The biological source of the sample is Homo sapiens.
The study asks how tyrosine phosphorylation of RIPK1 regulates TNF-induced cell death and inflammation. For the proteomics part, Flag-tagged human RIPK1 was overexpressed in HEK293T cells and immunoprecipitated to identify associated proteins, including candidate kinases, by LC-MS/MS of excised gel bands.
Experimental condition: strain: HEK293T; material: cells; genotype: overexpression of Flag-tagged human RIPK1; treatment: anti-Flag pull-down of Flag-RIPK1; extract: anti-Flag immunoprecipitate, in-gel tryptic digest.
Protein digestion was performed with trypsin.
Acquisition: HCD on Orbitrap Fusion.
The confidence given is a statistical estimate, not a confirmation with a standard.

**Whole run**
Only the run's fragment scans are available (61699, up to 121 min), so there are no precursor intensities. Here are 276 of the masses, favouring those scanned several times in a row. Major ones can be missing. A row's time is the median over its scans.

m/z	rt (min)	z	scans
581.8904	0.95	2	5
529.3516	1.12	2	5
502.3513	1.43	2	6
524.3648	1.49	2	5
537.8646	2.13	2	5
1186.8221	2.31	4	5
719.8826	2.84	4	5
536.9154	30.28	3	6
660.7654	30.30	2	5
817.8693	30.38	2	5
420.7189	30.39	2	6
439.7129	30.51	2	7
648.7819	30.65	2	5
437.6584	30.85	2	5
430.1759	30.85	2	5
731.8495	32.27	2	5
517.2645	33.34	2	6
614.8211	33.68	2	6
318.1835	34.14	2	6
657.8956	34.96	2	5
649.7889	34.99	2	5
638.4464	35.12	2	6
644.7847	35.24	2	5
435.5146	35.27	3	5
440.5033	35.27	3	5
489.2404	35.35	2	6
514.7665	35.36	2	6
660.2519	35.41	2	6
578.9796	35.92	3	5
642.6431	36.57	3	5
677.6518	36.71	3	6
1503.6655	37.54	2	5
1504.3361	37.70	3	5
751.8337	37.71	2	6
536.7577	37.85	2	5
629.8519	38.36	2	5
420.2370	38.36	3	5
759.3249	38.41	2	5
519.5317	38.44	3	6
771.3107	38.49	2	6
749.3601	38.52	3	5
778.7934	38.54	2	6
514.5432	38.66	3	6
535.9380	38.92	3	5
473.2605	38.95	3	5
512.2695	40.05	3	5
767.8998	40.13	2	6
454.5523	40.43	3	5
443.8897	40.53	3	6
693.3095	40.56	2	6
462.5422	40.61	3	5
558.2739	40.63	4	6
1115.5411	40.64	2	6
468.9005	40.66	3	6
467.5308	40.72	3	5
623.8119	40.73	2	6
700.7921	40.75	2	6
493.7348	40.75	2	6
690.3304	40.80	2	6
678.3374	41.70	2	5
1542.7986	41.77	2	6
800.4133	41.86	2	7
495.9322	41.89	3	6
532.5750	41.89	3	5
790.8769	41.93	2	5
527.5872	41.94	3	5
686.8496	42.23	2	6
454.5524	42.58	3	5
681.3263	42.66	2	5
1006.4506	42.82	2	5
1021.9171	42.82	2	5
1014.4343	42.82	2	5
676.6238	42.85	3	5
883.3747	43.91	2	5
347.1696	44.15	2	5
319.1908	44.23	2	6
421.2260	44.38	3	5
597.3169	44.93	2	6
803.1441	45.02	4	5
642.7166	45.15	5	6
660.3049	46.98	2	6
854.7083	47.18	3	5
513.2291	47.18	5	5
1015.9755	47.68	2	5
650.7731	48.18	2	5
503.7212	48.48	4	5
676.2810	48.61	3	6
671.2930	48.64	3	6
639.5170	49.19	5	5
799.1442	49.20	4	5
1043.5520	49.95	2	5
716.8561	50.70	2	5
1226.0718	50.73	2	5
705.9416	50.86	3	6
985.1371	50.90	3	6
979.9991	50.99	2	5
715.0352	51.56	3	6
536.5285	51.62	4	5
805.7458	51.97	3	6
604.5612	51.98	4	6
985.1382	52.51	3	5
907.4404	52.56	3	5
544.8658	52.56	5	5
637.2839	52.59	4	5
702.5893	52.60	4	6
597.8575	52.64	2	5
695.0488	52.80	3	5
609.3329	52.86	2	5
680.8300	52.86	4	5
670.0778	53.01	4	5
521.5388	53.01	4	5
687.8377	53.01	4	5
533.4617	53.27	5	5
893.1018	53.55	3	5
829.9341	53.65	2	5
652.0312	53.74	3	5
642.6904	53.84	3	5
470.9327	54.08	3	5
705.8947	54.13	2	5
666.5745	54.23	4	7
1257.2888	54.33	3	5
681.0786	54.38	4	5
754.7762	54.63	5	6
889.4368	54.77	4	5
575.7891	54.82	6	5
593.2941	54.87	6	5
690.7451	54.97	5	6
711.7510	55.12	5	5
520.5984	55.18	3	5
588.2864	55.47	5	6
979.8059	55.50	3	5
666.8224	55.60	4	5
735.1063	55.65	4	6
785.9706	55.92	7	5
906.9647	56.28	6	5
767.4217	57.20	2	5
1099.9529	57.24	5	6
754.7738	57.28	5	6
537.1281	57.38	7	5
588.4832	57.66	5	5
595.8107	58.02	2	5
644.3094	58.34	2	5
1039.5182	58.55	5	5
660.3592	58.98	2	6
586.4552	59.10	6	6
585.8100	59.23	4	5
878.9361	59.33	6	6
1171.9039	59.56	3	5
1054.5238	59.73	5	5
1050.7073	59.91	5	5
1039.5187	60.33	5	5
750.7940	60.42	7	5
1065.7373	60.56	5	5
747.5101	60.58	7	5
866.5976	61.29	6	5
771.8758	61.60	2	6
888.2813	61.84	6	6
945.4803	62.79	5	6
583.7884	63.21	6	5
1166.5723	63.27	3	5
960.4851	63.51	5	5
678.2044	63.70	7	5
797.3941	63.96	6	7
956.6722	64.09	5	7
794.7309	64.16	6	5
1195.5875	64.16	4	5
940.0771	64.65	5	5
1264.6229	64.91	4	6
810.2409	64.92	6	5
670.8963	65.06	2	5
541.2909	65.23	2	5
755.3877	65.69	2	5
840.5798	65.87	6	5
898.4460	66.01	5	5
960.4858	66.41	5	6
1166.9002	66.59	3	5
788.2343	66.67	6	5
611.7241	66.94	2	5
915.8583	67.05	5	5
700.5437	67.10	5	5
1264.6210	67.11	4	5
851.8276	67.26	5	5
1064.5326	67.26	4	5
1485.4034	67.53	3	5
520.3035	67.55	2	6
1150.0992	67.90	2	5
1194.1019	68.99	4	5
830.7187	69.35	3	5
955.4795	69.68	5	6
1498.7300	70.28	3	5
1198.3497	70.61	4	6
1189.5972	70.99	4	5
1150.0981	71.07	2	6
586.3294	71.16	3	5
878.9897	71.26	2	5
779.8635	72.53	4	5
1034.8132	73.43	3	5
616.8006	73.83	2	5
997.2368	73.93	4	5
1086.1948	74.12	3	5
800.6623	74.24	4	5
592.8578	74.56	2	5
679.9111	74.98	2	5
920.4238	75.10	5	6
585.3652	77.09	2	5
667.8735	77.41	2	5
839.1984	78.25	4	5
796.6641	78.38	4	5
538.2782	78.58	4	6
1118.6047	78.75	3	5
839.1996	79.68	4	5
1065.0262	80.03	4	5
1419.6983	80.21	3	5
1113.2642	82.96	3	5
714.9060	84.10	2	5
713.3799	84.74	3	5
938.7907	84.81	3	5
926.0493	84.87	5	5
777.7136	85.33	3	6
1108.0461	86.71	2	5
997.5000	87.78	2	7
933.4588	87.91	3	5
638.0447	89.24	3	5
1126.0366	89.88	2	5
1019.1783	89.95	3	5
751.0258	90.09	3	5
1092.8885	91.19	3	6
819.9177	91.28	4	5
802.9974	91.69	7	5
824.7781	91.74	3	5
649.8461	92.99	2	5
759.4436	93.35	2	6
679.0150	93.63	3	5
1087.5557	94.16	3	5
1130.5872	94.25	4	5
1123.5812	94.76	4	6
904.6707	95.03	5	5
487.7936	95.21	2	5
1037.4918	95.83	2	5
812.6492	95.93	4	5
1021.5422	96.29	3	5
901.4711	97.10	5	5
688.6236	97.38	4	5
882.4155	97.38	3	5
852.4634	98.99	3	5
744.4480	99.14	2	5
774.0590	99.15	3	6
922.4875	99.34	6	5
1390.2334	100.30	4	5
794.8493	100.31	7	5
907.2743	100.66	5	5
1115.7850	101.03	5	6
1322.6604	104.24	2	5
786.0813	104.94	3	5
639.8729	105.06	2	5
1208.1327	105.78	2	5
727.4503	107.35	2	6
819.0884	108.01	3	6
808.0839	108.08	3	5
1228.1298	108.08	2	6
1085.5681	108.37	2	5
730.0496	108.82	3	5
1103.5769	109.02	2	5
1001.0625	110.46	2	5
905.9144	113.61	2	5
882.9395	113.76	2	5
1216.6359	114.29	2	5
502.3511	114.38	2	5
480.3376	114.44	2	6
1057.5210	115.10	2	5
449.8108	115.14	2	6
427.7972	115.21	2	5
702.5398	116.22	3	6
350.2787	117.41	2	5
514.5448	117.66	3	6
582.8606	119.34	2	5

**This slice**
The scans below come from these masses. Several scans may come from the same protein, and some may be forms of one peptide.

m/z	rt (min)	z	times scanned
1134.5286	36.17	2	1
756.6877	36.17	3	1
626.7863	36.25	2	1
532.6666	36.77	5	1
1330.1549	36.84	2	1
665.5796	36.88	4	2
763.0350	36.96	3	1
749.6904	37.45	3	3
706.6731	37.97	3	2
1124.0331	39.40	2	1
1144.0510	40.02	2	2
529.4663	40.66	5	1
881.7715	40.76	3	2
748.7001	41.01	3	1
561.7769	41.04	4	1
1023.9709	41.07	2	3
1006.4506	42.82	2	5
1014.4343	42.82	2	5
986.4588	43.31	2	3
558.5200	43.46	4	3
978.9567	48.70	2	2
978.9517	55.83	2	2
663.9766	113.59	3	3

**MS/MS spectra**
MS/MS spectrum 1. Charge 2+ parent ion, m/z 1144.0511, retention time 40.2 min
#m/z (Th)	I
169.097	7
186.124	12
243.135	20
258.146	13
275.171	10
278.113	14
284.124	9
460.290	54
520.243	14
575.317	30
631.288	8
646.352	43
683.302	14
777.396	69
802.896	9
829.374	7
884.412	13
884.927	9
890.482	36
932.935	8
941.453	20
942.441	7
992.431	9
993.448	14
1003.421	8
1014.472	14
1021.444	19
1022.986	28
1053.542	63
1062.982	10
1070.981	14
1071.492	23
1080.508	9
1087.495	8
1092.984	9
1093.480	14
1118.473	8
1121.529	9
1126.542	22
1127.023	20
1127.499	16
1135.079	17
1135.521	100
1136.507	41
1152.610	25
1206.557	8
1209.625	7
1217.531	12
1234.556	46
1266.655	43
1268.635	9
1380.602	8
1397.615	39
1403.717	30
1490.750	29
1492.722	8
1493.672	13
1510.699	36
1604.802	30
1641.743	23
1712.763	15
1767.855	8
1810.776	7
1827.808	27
Interpretation: LEYNYNSHNVYIMADK(+57.02)QK
Reliability: 0.90
Annotated peaks:
777.396: y6
1053.542: y8
460.290: y3
1234.556: b10
646.352: y5
1266.655: y10
1397.615: b11
890.482: y7
1510.699: b12
575.317: y4
1604.802: y13
1403.717: y11
1490.750: y12
1022.986: y16(2+)
1827.808: b15
1152.610: y9
1641.743: b13
243.135: b2
941.453: y15(2+)
1021.444: b8
1712.763: b14
683.302: b5
993.448: a8
278.113: internal YN
520.243: b4
1014.472: y16-17(2+)
1493.672: b12-17
258.146: y2-17
1217.531: b10-17
275.171: y2
802.896: y13(2+)
1206.557: a10
1380.602: b11-17
1003.421: b8-18
1087.495: y17(2+)
1767.855: y14
932.935: y15-17(2+)
1810.776: b15-17

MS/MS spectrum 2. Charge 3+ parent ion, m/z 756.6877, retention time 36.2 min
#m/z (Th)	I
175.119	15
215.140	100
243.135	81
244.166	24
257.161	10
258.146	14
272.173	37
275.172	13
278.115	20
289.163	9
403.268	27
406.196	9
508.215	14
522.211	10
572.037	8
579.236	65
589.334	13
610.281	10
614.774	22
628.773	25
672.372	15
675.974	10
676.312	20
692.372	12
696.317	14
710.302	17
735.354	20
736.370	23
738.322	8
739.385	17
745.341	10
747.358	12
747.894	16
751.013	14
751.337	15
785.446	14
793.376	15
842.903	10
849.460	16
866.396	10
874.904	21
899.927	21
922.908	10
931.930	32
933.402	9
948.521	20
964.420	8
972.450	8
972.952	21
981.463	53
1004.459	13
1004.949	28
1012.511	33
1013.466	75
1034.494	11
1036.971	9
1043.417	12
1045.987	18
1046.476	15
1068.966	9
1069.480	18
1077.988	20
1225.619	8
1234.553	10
Interpretation: none found

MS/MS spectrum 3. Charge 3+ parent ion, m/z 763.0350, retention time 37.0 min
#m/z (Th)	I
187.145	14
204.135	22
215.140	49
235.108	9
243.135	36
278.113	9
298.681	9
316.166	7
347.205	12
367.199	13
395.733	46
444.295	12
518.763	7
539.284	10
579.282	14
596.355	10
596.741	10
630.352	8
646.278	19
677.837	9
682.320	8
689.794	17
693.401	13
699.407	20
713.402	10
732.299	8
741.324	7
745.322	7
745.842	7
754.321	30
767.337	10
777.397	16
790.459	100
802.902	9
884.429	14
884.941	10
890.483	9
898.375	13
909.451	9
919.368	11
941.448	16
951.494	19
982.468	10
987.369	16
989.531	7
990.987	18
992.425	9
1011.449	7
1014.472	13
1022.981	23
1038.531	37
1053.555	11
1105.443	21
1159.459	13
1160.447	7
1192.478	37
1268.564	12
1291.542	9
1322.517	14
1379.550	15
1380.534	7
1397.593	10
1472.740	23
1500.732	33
Interpretation: LEYNYNSHNVYIMADKQK(+57.02)
Reliability: 0.30
Competing matches: LEYNYNSHNVYIMADK(+57.02)QK - 0.10; anything else - 0.60
Same sequence; the site is what is uncertain.
Annotated peaks (top candidate):
215.140: a2
243.135: b2
1022.981: y16(2+)
1472.740: y12-18
204.135: y1
777.397: y6
941.448: y15(2+)
884.429: y14(2+)
1014.472: y16-17(2+)
1053.555: y8
1397.593: b11
802.902: y13(2+)
890.483: y7
518.763: y8-17(2+)

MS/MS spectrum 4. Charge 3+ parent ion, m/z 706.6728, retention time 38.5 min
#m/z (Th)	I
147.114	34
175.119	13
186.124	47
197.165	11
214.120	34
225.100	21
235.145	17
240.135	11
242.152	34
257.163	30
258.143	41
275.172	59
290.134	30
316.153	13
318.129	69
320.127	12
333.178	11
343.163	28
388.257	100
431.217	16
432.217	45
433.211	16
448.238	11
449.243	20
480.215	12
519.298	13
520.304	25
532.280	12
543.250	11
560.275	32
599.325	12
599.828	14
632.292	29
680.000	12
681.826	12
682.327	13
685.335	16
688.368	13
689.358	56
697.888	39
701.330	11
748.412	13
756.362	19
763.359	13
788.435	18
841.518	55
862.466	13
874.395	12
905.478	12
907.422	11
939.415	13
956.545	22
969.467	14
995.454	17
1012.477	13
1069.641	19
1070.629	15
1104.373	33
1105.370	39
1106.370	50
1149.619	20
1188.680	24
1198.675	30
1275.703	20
Interpretation: KLEYNYNSHNVYIM(+15.99)ADK
Reliability: 0.90
Annotated peaks:
147.114: y1
632.292: b10(2+)
756.362: y6
995.454: y16(2+)
685.335: precursor-64(3+)
969.467: y8
1012.477: b8
763.359: b12(2+)
316.153: y3-17
682.327: b11(2+) 13C
905.478: y8-64
874.395: y14(2+)
480.215: y4
681.826: b11(2+)
333.178: y3

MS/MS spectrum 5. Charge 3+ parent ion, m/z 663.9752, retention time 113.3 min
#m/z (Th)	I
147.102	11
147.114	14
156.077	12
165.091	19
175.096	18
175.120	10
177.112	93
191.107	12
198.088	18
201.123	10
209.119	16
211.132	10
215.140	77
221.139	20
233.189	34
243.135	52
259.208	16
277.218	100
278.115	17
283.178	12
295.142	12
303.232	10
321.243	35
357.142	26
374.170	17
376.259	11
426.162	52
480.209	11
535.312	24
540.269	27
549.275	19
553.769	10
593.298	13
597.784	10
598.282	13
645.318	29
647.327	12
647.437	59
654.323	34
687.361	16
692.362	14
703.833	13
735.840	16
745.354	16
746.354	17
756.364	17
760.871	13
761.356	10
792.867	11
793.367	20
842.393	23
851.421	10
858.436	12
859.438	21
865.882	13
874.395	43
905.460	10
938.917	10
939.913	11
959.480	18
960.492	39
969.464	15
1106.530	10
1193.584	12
Against scan 4, this peptide measures about 128.09 Da lighter. Shared peaks include that scan's y1, y4, y6, y8 and y14(2+).
Interpretation: LEYNYNSHNVYIM(+15.99)ADK
Reliability: 0.99
Annotated peaks:
215.140: a2
243.135: b2
874.395: y14(2+)
842.393: y14-64(2+)
793.367: y13(2+) 13C
756.364: y6
735.840: y12(2+)
969.464: y8
692.362: y6-64
147.114: y1
593.298: y5
865.882: y14-17(2+)
1193.584: y10
792.867: y13(2+)
480.209: y4
938.917: y15(2+)
1106.530: y9
553.769: y9(2+)

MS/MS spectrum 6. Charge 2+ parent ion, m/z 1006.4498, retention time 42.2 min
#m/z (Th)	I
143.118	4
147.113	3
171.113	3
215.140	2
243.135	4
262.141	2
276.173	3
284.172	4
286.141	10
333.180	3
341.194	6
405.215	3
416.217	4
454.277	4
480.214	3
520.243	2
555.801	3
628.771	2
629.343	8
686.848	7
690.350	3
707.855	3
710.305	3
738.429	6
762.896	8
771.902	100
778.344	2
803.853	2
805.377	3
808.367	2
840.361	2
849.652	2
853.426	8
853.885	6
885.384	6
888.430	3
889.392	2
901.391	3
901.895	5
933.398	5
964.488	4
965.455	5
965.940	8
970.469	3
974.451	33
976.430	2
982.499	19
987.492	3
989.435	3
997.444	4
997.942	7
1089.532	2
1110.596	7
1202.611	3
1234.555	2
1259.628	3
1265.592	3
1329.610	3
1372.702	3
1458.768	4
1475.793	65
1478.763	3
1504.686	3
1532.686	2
Interpretation: unassigned

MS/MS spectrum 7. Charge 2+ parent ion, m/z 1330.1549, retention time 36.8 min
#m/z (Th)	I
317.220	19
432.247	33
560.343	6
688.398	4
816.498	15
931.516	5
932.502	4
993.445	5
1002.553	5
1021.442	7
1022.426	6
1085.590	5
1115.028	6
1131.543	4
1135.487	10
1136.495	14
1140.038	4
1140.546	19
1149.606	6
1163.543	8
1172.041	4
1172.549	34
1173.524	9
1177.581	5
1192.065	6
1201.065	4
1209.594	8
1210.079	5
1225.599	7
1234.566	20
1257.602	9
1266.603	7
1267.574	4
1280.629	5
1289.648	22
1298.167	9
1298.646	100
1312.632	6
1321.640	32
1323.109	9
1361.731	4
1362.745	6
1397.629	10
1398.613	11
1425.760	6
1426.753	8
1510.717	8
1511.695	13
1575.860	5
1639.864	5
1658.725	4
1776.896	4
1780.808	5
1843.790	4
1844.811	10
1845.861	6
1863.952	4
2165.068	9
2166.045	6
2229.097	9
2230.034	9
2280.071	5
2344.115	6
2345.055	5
Relative to scan 5, the neutral mass is about 669.39 Da heavier. Shifted by that mass: that scan's y1 to 816.498 (y7 here), y4 to 1149.606 (y10 here), y6 to 1425.760 (y12 here).
Interpretation: LEYNYNSHNVYIM(+15.99)ADKQKN(+0.98)GIK
Reliability: 0.99
Annotated peaks:
432.247: y4
1321.640: precursor-17(2+)
1234.566: b10
317.220: y3
816.498: y7
1136.495: b9 13C
1135.487: b9
1397.629: b11
1426.753: y12 13C
1163.543: b19-17(2+)
1510.717: b12
1021.442: b8
560.343: y5
1425.760: y12
1149.606: y10
1002.553: y9
931.516: y8
993.445: a8
1172.041: b19(2+)
1843.790: b15
688.398: y6

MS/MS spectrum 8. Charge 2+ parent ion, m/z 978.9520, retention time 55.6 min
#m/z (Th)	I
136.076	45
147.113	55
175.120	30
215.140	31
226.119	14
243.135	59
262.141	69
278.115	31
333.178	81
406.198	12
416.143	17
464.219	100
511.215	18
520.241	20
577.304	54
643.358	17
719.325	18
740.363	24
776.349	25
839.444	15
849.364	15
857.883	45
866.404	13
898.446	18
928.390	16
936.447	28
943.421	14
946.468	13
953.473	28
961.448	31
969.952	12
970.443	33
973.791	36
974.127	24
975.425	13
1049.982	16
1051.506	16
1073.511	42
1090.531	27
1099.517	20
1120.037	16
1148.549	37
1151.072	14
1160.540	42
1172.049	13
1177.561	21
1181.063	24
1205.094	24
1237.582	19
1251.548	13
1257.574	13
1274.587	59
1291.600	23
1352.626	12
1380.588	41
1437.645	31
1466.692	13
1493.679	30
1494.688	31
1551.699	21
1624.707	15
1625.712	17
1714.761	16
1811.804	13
Interpretation: unidentified

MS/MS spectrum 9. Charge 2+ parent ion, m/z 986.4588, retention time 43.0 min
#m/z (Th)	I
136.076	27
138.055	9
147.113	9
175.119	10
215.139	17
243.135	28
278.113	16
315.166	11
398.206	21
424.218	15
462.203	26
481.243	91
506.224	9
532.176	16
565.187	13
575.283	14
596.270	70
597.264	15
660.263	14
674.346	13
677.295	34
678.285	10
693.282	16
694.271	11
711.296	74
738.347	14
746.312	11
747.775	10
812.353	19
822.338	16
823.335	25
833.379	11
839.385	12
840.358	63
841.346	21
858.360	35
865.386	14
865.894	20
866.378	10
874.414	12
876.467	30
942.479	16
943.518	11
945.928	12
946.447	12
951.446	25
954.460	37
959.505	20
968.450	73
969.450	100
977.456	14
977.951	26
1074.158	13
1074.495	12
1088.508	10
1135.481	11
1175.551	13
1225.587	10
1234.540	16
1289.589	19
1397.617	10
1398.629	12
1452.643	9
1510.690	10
Relative to scan 5, this peptide measures about 18.00 Da lighter. Shared peaks include that scan's b2 and y1. Moved by the same mass, divided by the ion's charge: scan 5's y4 to 462.203, y6 to 738.347, y8 to 951.446, y9 to 1088.508, y14(2+) to 865.386.
Interpretation: LEYNYNSHNVYIM(+15.99)AD(-18.01)K
Reliability: 0.90
Annotated peaks:
243.135: b2
136.076: Y immonium
462.203: y4
977.951: precursor-17(2+)
951.446: y8
398.206: y4-64
865.894: y14(2+) 13C
1289.589: y11
215.139: a2
1234.540: b10
977.456: precursor-18(2+)
865.386: y14(2+)
738.347: y6
575.283: y5
674.346: y6-64
1175.551: y10
1398.629: b11 13C
1135.481: b9
315.166: y3
1088.508: y9
866.378: b7-18
1510.690: b12
1397.617: b11
1225.587: y11-64
147.113: y1
1452.643: y12

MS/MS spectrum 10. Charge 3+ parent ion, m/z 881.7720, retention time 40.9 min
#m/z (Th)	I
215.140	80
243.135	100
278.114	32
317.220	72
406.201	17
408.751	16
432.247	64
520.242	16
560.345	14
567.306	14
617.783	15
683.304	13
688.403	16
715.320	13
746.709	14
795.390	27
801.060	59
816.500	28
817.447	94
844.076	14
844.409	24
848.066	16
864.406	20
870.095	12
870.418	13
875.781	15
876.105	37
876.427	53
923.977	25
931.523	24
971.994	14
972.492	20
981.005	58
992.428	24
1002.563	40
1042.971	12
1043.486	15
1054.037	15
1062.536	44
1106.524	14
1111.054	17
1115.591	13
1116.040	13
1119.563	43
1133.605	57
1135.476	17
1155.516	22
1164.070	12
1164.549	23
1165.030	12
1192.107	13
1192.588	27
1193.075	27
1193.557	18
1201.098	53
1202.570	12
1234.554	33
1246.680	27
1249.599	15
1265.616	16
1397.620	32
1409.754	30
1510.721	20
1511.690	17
Against scan 7, the neutral mass is about 16.00 Da lighter. The peaks in common include scan 7's b12, y3, y4, y5, y6, y7, y8 and y9. Shifted by that mass: that scan's y10 to 1133.605, y12 to 1409.754.
Interpretation: LEYNYNSHNVYIMADKQKN(+0.98)GIK
Reliability: 0.99
Annotated peaks:
243.135: b2
215.140: a2
317.220: y3
432.247: y4
801.060: y20(3+)
981.005: y17(2+)
1133.605: y10
1201.098: y20(2+)
1062.536: y18(2+)
1119.563: y19(2+)
1002.563: y9
876.105: precursor-17(3+)
1234.554: b10
278.114: internal YN
1397.620: b11
1409.754: y12
816.500: y7
1246.680: y11
1192.588: y20-17(2+)
923.977: y16(2+)
931.523: y8
844.409: y21(3+) 13C
972.492: y17-17(2+)
1510.721: b12
1111.054: y19-17(2+)
1135.476: b9
406.201: b3
688.403: y6
408.751: y7(2+)
520.242: b4
1265.616: y21(2+)
617.783: b10(2+)
1054.037: y18-17(2+)
875.781: precursor-18(3+)
746.709: y19(3+)
567.306: y10(2+)
560.345: y5
1106.524: b18(2+)
971.994: y17-18(2+)
844.076: y21(3+)
683.304: b5
1115.591: y10-18

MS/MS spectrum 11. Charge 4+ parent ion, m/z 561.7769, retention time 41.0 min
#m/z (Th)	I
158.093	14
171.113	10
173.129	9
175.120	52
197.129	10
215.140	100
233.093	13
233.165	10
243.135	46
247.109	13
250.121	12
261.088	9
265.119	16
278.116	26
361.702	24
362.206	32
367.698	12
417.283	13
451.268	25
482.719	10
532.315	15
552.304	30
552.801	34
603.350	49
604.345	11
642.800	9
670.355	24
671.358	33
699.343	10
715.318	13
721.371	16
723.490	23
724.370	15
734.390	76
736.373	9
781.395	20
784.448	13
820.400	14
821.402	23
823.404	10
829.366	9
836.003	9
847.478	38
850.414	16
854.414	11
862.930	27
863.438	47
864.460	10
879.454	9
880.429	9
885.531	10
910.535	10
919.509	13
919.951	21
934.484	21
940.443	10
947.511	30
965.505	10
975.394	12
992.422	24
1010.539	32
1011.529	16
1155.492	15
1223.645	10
Relative to scan 1, this peptide measures about 43.01 Da lighter. Recurring here: scan 1's b2. Moved by the same mass: scan 1's y3 to 417.283, y4 to 532.315, y5 to 603.350, y6 to 734.390, y7 to 847.478.
Interpretation: LEYNYNSHNVYIMADK(+14.02)QK
Reliability: 0.75
Competing matches: LEYNYNSHNVYIMADKQK(+14.02) - 0.05; anything else - 0.20
Same sequence; the site is what is uncertain.
Annotated peaks (top candidate):
215.140: a2
734.390: y6
603.350: y5
863.438: y14(2+) 13C
243.135: b2
847.478: y7
1010.539: y8
862.930: y14(2+)
919.951: y15(2+)
781.395: y13(2+)
724.370: y12(2+)
532.315: y4
417.283: y3
367.698: y6(2+)
854.414: y14-17(2+)
1223.645: y10

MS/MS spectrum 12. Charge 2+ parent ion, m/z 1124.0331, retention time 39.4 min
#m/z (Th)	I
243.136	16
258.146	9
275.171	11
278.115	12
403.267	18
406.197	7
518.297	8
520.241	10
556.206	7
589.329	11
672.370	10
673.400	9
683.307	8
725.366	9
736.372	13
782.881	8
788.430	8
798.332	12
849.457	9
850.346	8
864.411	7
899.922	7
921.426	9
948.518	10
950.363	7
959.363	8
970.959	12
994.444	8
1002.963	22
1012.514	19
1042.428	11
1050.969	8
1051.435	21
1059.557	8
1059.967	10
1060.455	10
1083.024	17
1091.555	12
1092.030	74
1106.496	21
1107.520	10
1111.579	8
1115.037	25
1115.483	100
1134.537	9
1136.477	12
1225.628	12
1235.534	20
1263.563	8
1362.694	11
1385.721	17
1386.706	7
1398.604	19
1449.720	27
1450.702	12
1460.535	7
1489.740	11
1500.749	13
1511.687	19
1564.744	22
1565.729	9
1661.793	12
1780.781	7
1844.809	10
Relative to scan 1, the neutral mass is about 40.04 Da lighter. Recurring here: that scan's b2, b4, b5 and y2. Moved by the same mass, divided by the ion's charge: that scan's y13 to 1564.744, y13(2+) to 782.881, y15(2+) to 921.426, y16(2+) to 1002.963.
Interpretation: LEYNYN(+0.98)SHNVYIM(+15.99)ADKQK
Reliability: 0.99
Annotated peaks:
1092.030: precursor-64(2+)
1449.720: y12
1115.037: precursor-18(2+)
1564.744: y13
1002.963: y16(2+)
1235.534: b10
1398.604: b11
1511.687: b12
1012.514: y8
403.267: y3
1385.721: y12-64
243.136: b2
736.372: y6
1500.749: y13-64
1136.477: b9
278.115: internal YN
1225.628: y10
798.332: b6
970.959: y16-64(2+)
589.329: y5
275.171: y2
1362.694: y11
672.370: y6-64
948.518: y8-64
520.241: b4
1844.809: b15
921.426: y15(2+)
849.457: y7
258.146: y2-17
725.366: y12(2+)
518.297: y4
683.307: b5
1111.579: y9
1050.969: b17(2+)
994.444: y16-17(2+)
782.881: y13(2+)
406.197: b3
864.411: y14(2+)
556.206: internal YNYN(+0.98)
1780.781: b15-64

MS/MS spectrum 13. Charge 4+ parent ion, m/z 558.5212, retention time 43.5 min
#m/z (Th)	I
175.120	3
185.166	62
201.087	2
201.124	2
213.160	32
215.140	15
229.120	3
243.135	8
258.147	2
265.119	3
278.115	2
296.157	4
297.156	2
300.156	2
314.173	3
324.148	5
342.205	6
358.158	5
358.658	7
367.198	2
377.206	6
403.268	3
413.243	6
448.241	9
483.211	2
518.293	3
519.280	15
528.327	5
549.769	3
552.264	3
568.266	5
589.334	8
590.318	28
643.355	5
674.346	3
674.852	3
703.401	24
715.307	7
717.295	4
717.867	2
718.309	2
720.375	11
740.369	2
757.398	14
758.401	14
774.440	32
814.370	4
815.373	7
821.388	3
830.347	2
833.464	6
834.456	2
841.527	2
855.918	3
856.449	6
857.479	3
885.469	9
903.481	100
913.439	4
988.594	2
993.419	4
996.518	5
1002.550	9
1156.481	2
Relative to scan 12, this peptide measures about 16.00 Da lighter. Shared peaks include scan 12's b2, y3, y4 and y5. Moved by the same mass, divided by the ion's charge: scan 12's y6 to 720.375, y7 to 833.464, y8 to 996.518, y15(2+) to 913.439.
Interpretation: LEYNYNSHN(+0.98)VYIMADKQK
Reliability: 0.65
Competing matches: LEYN(+0.98)YNSHNVYIMADKQK - 0.15; anything else - 0.20
Same sequence; the site is what is uncertain.
Annotated peaks (top candidate):
215.140: a2
720.375: y6
243.135: b2
589.334: y5
833.464: y7
996.518: y8
913.439: y15(2+)
674.852: y11(2+) 13C
518.293: y4
674.346: y11(2+)
403.268: y3
258.147: y2-17
717.867: y12(2+)

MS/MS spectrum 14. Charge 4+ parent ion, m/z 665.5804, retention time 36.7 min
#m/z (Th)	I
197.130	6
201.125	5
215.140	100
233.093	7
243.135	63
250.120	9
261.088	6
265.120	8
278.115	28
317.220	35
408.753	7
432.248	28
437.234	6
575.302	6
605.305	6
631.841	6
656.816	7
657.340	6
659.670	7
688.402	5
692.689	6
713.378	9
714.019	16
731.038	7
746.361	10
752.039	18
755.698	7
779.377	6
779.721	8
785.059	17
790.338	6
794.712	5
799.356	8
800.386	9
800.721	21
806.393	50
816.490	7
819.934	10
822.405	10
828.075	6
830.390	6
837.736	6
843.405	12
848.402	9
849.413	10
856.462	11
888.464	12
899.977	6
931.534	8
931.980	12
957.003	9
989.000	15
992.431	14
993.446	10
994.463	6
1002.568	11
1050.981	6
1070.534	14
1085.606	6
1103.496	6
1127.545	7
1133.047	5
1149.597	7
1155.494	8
Same neutral mass as scan 7, in a different charge state and at about the same time. Shared peaks include that scan's y3, y4, y6, y7, y8, y9 and y10.
Interpretation: LEYNYNSHNVYIM(+15.99)ADKQKN(+0.98)GIK
Reliability: 0.98
Annotated peaks:
215.140: a2
243.135: b2
806.393: y20(3+)
317.220: y3
432.248: y4
278.115: internal YN
752.039: y19(3+)
714.019: y18(3+)
989.000: y17(2+)
1070.534: y18(2+)
888.464: y15(2+)
931.980: y16(2+)
856.462: y15-64(2+)
1002.568: y9
849.413: y21(3+)
819.934: y14(2+)
250.120: internal YN-28
713.378: y12(2+)
957.003: y17-64(2+)
931.534: y8
1127.545: y19(2+)
1149.597: y10
816.490: y7
408.753: y7(2+)
659.670: y17(3+)
1085.606: y10-64
899.977: y16-64(2+)
631.841: y11(2+)
575.302: y10(2+)
688.402: y6

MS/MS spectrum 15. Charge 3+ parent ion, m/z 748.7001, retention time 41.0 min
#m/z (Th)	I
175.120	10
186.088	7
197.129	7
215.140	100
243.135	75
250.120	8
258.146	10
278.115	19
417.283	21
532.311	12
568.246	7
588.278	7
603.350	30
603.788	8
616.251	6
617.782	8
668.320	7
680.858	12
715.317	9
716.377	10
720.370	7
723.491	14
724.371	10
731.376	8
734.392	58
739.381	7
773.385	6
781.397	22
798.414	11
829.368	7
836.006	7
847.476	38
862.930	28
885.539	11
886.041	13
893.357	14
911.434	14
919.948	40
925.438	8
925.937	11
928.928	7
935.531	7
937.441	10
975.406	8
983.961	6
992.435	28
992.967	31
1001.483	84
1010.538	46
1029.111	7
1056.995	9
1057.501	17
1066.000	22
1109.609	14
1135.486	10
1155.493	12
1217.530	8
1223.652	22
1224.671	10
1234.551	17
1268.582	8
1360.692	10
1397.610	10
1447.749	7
Compared with scan 1, the neutral mass is about 43.01 Da lighter. Recurring here: that scan's b2, b10 and b11. Moved by the same mass: scan 1's y3 to 417.283, y4 to 532.311, y5 to 603.350, y6 to 734.392, y7 to 847.476.
Interpretation: LEYNYNSHNVYIMADK(+14.02)QK
Reliability: 0.85
Competing matches: anything else - 0.15
Annotated peaks:
215.140: a2
1001.483: y16(2+)
243.135: b2
734.392: y6
1010.538: y8
919.948: y15(2+)
847.476: y7
992.967: y16-17(2+)
603.350: y5
862.930: y14(2+)
781.397: y13(2+)
1066.000: y17(2+)
1223.652: y10
417.283: y3
278.115: internal YN
1234.551: b10
1057.501: y17-17(2+)
911.434: y15-17(2+)
1109.609: y9
532.311: y4
680.858: y11(2+)
1135.486: b9
716.377: y6-18
258.146: y2-17
724.371: y12(2+)
1397.610: b11
1056.995: y17-18(2+)
250.120: internal YN-28
1217.530: b10-17
617.782: b10(2+)
568.246: b9(2+)
1447.749: y12

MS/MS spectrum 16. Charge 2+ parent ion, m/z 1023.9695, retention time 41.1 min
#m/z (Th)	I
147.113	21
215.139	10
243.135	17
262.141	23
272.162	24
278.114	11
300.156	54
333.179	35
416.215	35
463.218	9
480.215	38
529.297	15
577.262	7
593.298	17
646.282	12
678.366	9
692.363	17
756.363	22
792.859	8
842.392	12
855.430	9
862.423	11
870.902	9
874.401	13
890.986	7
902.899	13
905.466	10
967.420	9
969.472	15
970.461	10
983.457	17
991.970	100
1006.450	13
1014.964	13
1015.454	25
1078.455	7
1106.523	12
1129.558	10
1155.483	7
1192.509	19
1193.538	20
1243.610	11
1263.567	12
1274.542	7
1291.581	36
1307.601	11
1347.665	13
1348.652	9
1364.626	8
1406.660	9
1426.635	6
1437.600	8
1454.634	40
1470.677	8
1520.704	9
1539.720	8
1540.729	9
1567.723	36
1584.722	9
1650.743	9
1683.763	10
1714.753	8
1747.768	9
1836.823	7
Relative to scan 5, the neutral mass is about 57.02 Da heavier. The peaks in common include scan 5's y1, y4, y5, y6, y8, y9, y13(2+) and y14(2+). Shifted by that mass, divided by the ion's charge: scan 5's b2 to 300.156, y15(2+) to 967.420.
Interpretation: LE(+57.02)YNYNSHNVYIM(+15.99)ADK
Reliability: 0.65
Competing matches: (+57.02)-LEYNYNSHNVYIM(+15.99)ADK - 0.10; anything else - 0.25
Same sequence; the site is what is uncertain.
Annotated peaks (top candidate):
991.970: precursor-64(2+)
300.156: b2
1454.634: b11
480.215: y4
1291.581: b10
1567.723: b12
416.215: y4-64
333.179: y3
1015.454: precursor-17(2+)
272.162: a2
262.141: y2
756.363: y6
147.113: y1
1192.509: b9
593.298: y5
692.363: y6-64
529.297: y5-64
969.472: y8
874.401: y14(2+)
1014.964: precursor-18(2+)
1106.523: y9
646.282: b10(2+)
842.392: y14-64(2+)
1307.601: y11
278.114: internal YN
1243.610: y11-64
1747.768: y14
967.420: y15(2+)
855.430: y7
1540.729: a12 13C
463.218: b3
1584.722: y13
1539.720: a12
1470.677: y12
1437.600: b11-17
1714.753: b13
792.859: y13(2+)
577.262: b4
1078.455: b8
1274.542: b10-17
1836.823: b15-64
1426.635: a11

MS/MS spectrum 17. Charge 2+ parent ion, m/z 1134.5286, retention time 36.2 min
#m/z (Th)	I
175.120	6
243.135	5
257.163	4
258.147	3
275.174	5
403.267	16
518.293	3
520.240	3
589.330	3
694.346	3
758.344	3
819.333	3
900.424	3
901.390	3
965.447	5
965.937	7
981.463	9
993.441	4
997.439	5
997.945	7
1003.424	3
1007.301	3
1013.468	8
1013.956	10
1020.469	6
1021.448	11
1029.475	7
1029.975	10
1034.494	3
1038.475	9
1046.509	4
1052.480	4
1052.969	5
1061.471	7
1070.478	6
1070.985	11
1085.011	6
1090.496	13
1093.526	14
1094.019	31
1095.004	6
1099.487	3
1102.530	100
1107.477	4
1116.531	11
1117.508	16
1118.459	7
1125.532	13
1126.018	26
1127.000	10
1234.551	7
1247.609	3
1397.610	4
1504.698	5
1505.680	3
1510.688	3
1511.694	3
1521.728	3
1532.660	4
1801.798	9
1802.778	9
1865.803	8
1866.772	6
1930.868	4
Interpretation: unassigned

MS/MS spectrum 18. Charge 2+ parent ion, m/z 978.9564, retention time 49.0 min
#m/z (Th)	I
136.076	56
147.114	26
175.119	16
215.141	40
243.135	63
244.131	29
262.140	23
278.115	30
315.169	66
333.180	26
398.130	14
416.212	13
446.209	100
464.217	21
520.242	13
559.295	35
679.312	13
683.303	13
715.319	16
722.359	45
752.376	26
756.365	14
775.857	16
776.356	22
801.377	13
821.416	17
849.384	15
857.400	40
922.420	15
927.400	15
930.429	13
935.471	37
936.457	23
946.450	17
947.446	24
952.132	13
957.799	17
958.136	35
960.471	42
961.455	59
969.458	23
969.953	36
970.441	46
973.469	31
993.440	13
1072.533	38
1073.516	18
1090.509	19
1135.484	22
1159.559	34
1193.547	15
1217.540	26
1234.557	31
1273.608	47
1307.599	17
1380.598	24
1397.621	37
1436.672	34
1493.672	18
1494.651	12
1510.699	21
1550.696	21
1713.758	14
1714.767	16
Interpretation: none found

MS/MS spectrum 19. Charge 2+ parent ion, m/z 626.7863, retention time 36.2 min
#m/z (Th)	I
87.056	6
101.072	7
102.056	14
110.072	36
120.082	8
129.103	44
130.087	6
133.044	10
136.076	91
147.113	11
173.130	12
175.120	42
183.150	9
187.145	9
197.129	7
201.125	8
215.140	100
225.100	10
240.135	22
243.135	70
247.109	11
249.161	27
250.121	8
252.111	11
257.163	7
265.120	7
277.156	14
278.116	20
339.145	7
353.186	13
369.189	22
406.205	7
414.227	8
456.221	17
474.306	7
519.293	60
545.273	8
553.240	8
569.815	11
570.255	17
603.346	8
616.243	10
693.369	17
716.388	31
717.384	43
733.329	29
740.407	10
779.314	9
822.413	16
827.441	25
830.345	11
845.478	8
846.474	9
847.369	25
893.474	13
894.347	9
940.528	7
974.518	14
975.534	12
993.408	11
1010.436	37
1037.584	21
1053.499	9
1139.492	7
Against scan 1, the neutral mass is about 1034.53 Da lighter. The peaks in common include that scan's b2. Shifted by that mass: that scan's y11 to 369.189 (y3 here), y12 to 456.221 (y4 here), y14 to 733.329 (y6 here).
Interpretation: LEYNYNSHNV
Reliability: 0.99
Annotated peaks:
215.140: a2
136.076: Y immonium
243.135: b2
1010.436: y8
110.072: H immonium
733.329: y6
847.369: y7
369.189: y3
278.116: internal YN
456.221: y4
102.056: E immonium
830.345: y7-17
252.111: internal HN
993.408: y8-17
225.100: internal SH
250.121: internal YN-28
553.240: y5-17
339.145: internal NSH
87.056: N immonium

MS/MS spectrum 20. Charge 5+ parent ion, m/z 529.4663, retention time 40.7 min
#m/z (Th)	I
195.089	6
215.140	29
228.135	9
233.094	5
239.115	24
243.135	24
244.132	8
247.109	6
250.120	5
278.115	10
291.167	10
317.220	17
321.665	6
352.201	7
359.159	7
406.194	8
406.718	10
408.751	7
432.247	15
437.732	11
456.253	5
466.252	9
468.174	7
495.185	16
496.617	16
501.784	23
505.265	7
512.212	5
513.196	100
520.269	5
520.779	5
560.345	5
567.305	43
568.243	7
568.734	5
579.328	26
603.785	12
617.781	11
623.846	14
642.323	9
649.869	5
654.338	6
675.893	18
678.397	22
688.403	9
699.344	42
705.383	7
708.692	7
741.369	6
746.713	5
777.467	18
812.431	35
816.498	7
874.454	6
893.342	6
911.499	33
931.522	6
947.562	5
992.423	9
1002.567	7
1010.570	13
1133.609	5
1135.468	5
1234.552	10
Same neutral mass as scan 10, in a different charge state and at about the same time. Recurring here: that scan's y6, y7, y7(2+), y8, y9, y10, y10(2+) and y19(3+).
Interpretation: LEYNYNSHNVYIMADKQKN(+0.98)GIK
Reliability: 0.98
Annotated peaks:
567.305: y10(2+)
215.140: a2
243.135: b2
501.784: y9(2+)
317.220: y3
432.247: y4
623.846: y11(2+)
617.781: b10(2+)
1234.552: b10
688.403: y6
406.194: b3
1002.567: y9
568.243: b9(2+)
708.692: y18(3+)
408.751: y7(2+)
816.498: y7
705.383: y12(2+)
654.338: y17(3+)
931.522: y8
746.713: y19(3+)
560.345: y5
1133.609: y10

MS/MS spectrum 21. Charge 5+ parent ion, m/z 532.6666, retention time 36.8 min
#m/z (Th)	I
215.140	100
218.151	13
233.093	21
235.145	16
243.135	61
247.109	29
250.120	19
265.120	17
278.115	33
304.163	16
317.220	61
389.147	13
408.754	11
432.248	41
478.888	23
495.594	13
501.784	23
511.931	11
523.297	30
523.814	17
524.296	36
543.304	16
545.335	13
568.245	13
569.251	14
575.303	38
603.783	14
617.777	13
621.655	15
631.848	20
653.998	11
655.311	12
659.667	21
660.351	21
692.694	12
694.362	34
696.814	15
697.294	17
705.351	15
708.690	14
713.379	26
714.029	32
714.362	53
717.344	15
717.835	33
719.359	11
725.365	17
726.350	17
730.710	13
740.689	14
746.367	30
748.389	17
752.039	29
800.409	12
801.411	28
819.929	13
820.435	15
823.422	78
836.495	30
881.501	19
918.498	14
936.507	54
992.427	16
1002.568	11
Same neutral mass as scan 7, at another charge and at about the same time. The peaks in common include that scan's y3, y4 and y9.
Interpretation: LEYNYNSHNVYIM(+15.99)ADKQKN(+0.98)GIK
Reliability: 0.90
Annotated peaks:
215.140: a2
243.135: b2
317.220: y3
714.362: y18(3+) 13C
432.248: y4
575.303: y10(2+)
714.029: y18(3+)
752.039: y19(3+)
713.379: y12(2+)
501.784: y9(2+)
659.667: y17(3+)
631.848: y11(2+)
543.304: y10-64(2+)
820.435: y14(2+) 13C
621.655: y16(3+)
568.245: b9(2+)
819.929: y14(2+)
617.777: b10(2+)
1002.568: y9
408.754: y7(2+)

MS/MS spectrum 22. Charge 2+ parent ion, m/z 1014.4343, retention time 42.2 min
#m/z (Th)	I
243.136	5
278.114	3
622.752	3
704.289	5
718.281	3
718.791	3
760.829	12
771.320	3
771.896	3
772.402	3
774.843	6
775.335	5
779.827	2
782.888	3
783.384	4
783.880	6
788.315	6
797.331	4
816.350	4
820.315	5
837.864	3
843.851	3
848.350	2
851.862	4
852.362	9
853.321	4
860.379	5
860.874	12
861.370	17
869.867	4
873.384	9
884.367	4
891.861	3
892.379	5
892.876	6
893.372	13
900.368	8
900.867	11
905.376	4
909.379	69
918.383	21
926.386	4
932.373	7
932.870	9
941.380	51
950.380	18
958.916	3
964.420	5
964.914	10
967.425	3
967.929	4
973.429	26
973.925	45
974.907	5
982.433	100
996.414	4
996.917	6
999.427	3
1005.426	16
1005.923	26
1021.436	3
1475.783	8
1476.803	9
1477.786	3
Interpretation: not identified

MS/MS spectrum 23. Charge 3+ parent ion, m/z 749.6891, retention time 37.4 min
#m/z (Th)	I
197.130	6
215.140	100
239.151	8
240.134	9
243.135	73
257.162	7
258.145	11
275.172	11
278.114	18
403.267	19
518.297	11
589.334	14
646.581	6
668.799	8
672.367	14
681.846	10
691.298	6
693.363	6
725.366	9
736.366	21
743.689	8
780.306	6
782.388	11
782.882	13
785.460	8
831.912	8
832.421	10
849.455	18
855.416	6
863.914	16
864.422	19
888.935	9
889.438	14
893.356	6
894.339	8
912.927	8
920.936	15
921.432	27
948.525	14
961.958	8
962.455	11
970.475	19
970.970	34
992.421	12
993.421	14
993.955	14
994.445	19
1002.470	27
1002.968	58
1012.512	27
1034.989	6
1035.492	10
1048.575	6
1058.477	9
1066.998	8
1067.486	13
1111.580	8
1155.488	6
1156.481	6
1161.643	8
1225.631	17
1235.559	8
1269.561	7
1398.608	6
Same neutral mass as scan 12, at another charge, but 2 min earlier. A modification may sit on another residue here, which would move the fragments between the two sites. Recurring here: that scan's y6, y7, y8, y9, y10, y12(2+), y15(2+) and y16(2+).
Interpretation: LEYN(+0.98)YNSHNVYIM(+15.99)ADKQK
Reliability: 0.80
Competing matches: LEYNYN(+0.98)SHNVYIM(+15.99)ADKQK - 0.20
Same sequence; the site is what is uncertain.
Annotated peaks (top candidate):
215.140: a2
243.135: b2
1002.968: y16(2+)
970.970: y16-64(2+)
921.432: y15(2+)
1012.512: y8
736.366: y6
403.267: y3
994.445: y16-17(2+)
864.422: y14(2+) 13C
278.114: internal YN
849.455: y7
1225.631: y10
863.914: y14(2+)
948.525: y8-64
889.438: y15-64(2+)
993.955: y16-18(2+)
589.334: y5
672.367: y6-64
782.882: y13(2+) 13C
1067.486: y17(2+)
258.145: y2-17
782.388: y13(2+)
518.297: y4
275.172: y2
832.421: y7-17
1035.492: y17-64(2+)
681.846: y11(2+)
725.366: y12(2+)
1058.477: y17-18(2+)
1111.580: y9
785.460: y7-64
912.927: y15-17(2+)
743.689: precursor-18(3+)
257.162: y2-18
691.298: b11-17(2+)
693.363: y12-64(2+)
855.416: y14-17(2+)
1398.608: b11

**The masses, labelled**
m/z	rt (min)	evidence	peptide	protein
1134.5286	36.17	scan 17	not assigned	-
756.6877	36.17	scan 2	not assigned	-
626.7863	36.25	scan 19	LEYNYNSHNV	GFP
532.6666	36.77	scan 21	LEYNYNSHNVYIM(+15.99)ADKQKN(+0.98)GIK	GFP
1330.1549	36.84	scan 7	LEYNYNSHNVYIM(+15.99)ADKQKN(+0.98)GIK	GFP
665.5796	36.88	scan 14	LEYNYNSHNVYIM(+15.99)ADKQKN(+0.98)GIK	GFP
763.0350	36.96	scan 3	LEYNYNSHNVYIMADKQK(+57.02) (only a guess)	GFP, if the peptide is right
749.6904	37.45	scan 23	LEYN(+0.98)YNSHNVYIM(+15.99)ADKQK (site uncertain)	GFP
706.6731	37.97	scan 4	KLEYNYNSHNVYIM(+15.99)ADK	GFP
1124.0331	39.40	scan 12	LEYNYN(+0.98)SHNVYIM(+15.99)ADKQK	GFP
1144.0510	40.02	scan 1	LEYNYNSHNVYIMADK(+57.02)QK	GFP
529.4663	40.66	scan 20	LEYNYNSHNVYIMADKQKN(+0.98)GIK	GFP
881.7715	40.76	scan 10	LEYNYNSHNVYIMADKQKN(+0.98)GIK	GFP
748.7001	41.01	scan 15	LEYNYNSHNVYIMADK(+14.02)QK	GFP
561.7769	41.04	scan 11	LEYNYNSHNVYIMADK(+14.02)QK (site uncertain)	GFP
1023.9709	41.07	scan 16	LE(+57.02)YNYNSHNVYIM(+15.99)ADK (uncertain)	GFP, if the peptide is right
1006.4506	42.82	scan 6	not assigned	-
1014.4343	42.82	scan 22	not assigned	-
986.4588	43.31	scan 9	LEYNYNSHNVYIM(+15.99)AD(-18.01)K	GFP
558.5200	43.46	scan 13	LEYNYNSHN(+0.98)VYIMADKQK (uncertain)	GFP, if the peptide is right
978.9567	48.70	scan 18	not assigned	-
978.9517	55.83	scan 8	not assigned	-
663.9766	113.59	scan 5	LEYNYNSHNVYIM(+15.99)ADK	GFP

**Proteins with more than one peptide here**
- Scans 1, 4, 5, 7, 9, 10, 11, 12, 14, 15, 19, 20, 21 and 23: 5 peptides of Green fluorescent protein (GFP, P42212, Aequorea victoria). These scans cover residues 140-162 of its 238 residues. Scans 3, 13 and 16 may belong here too.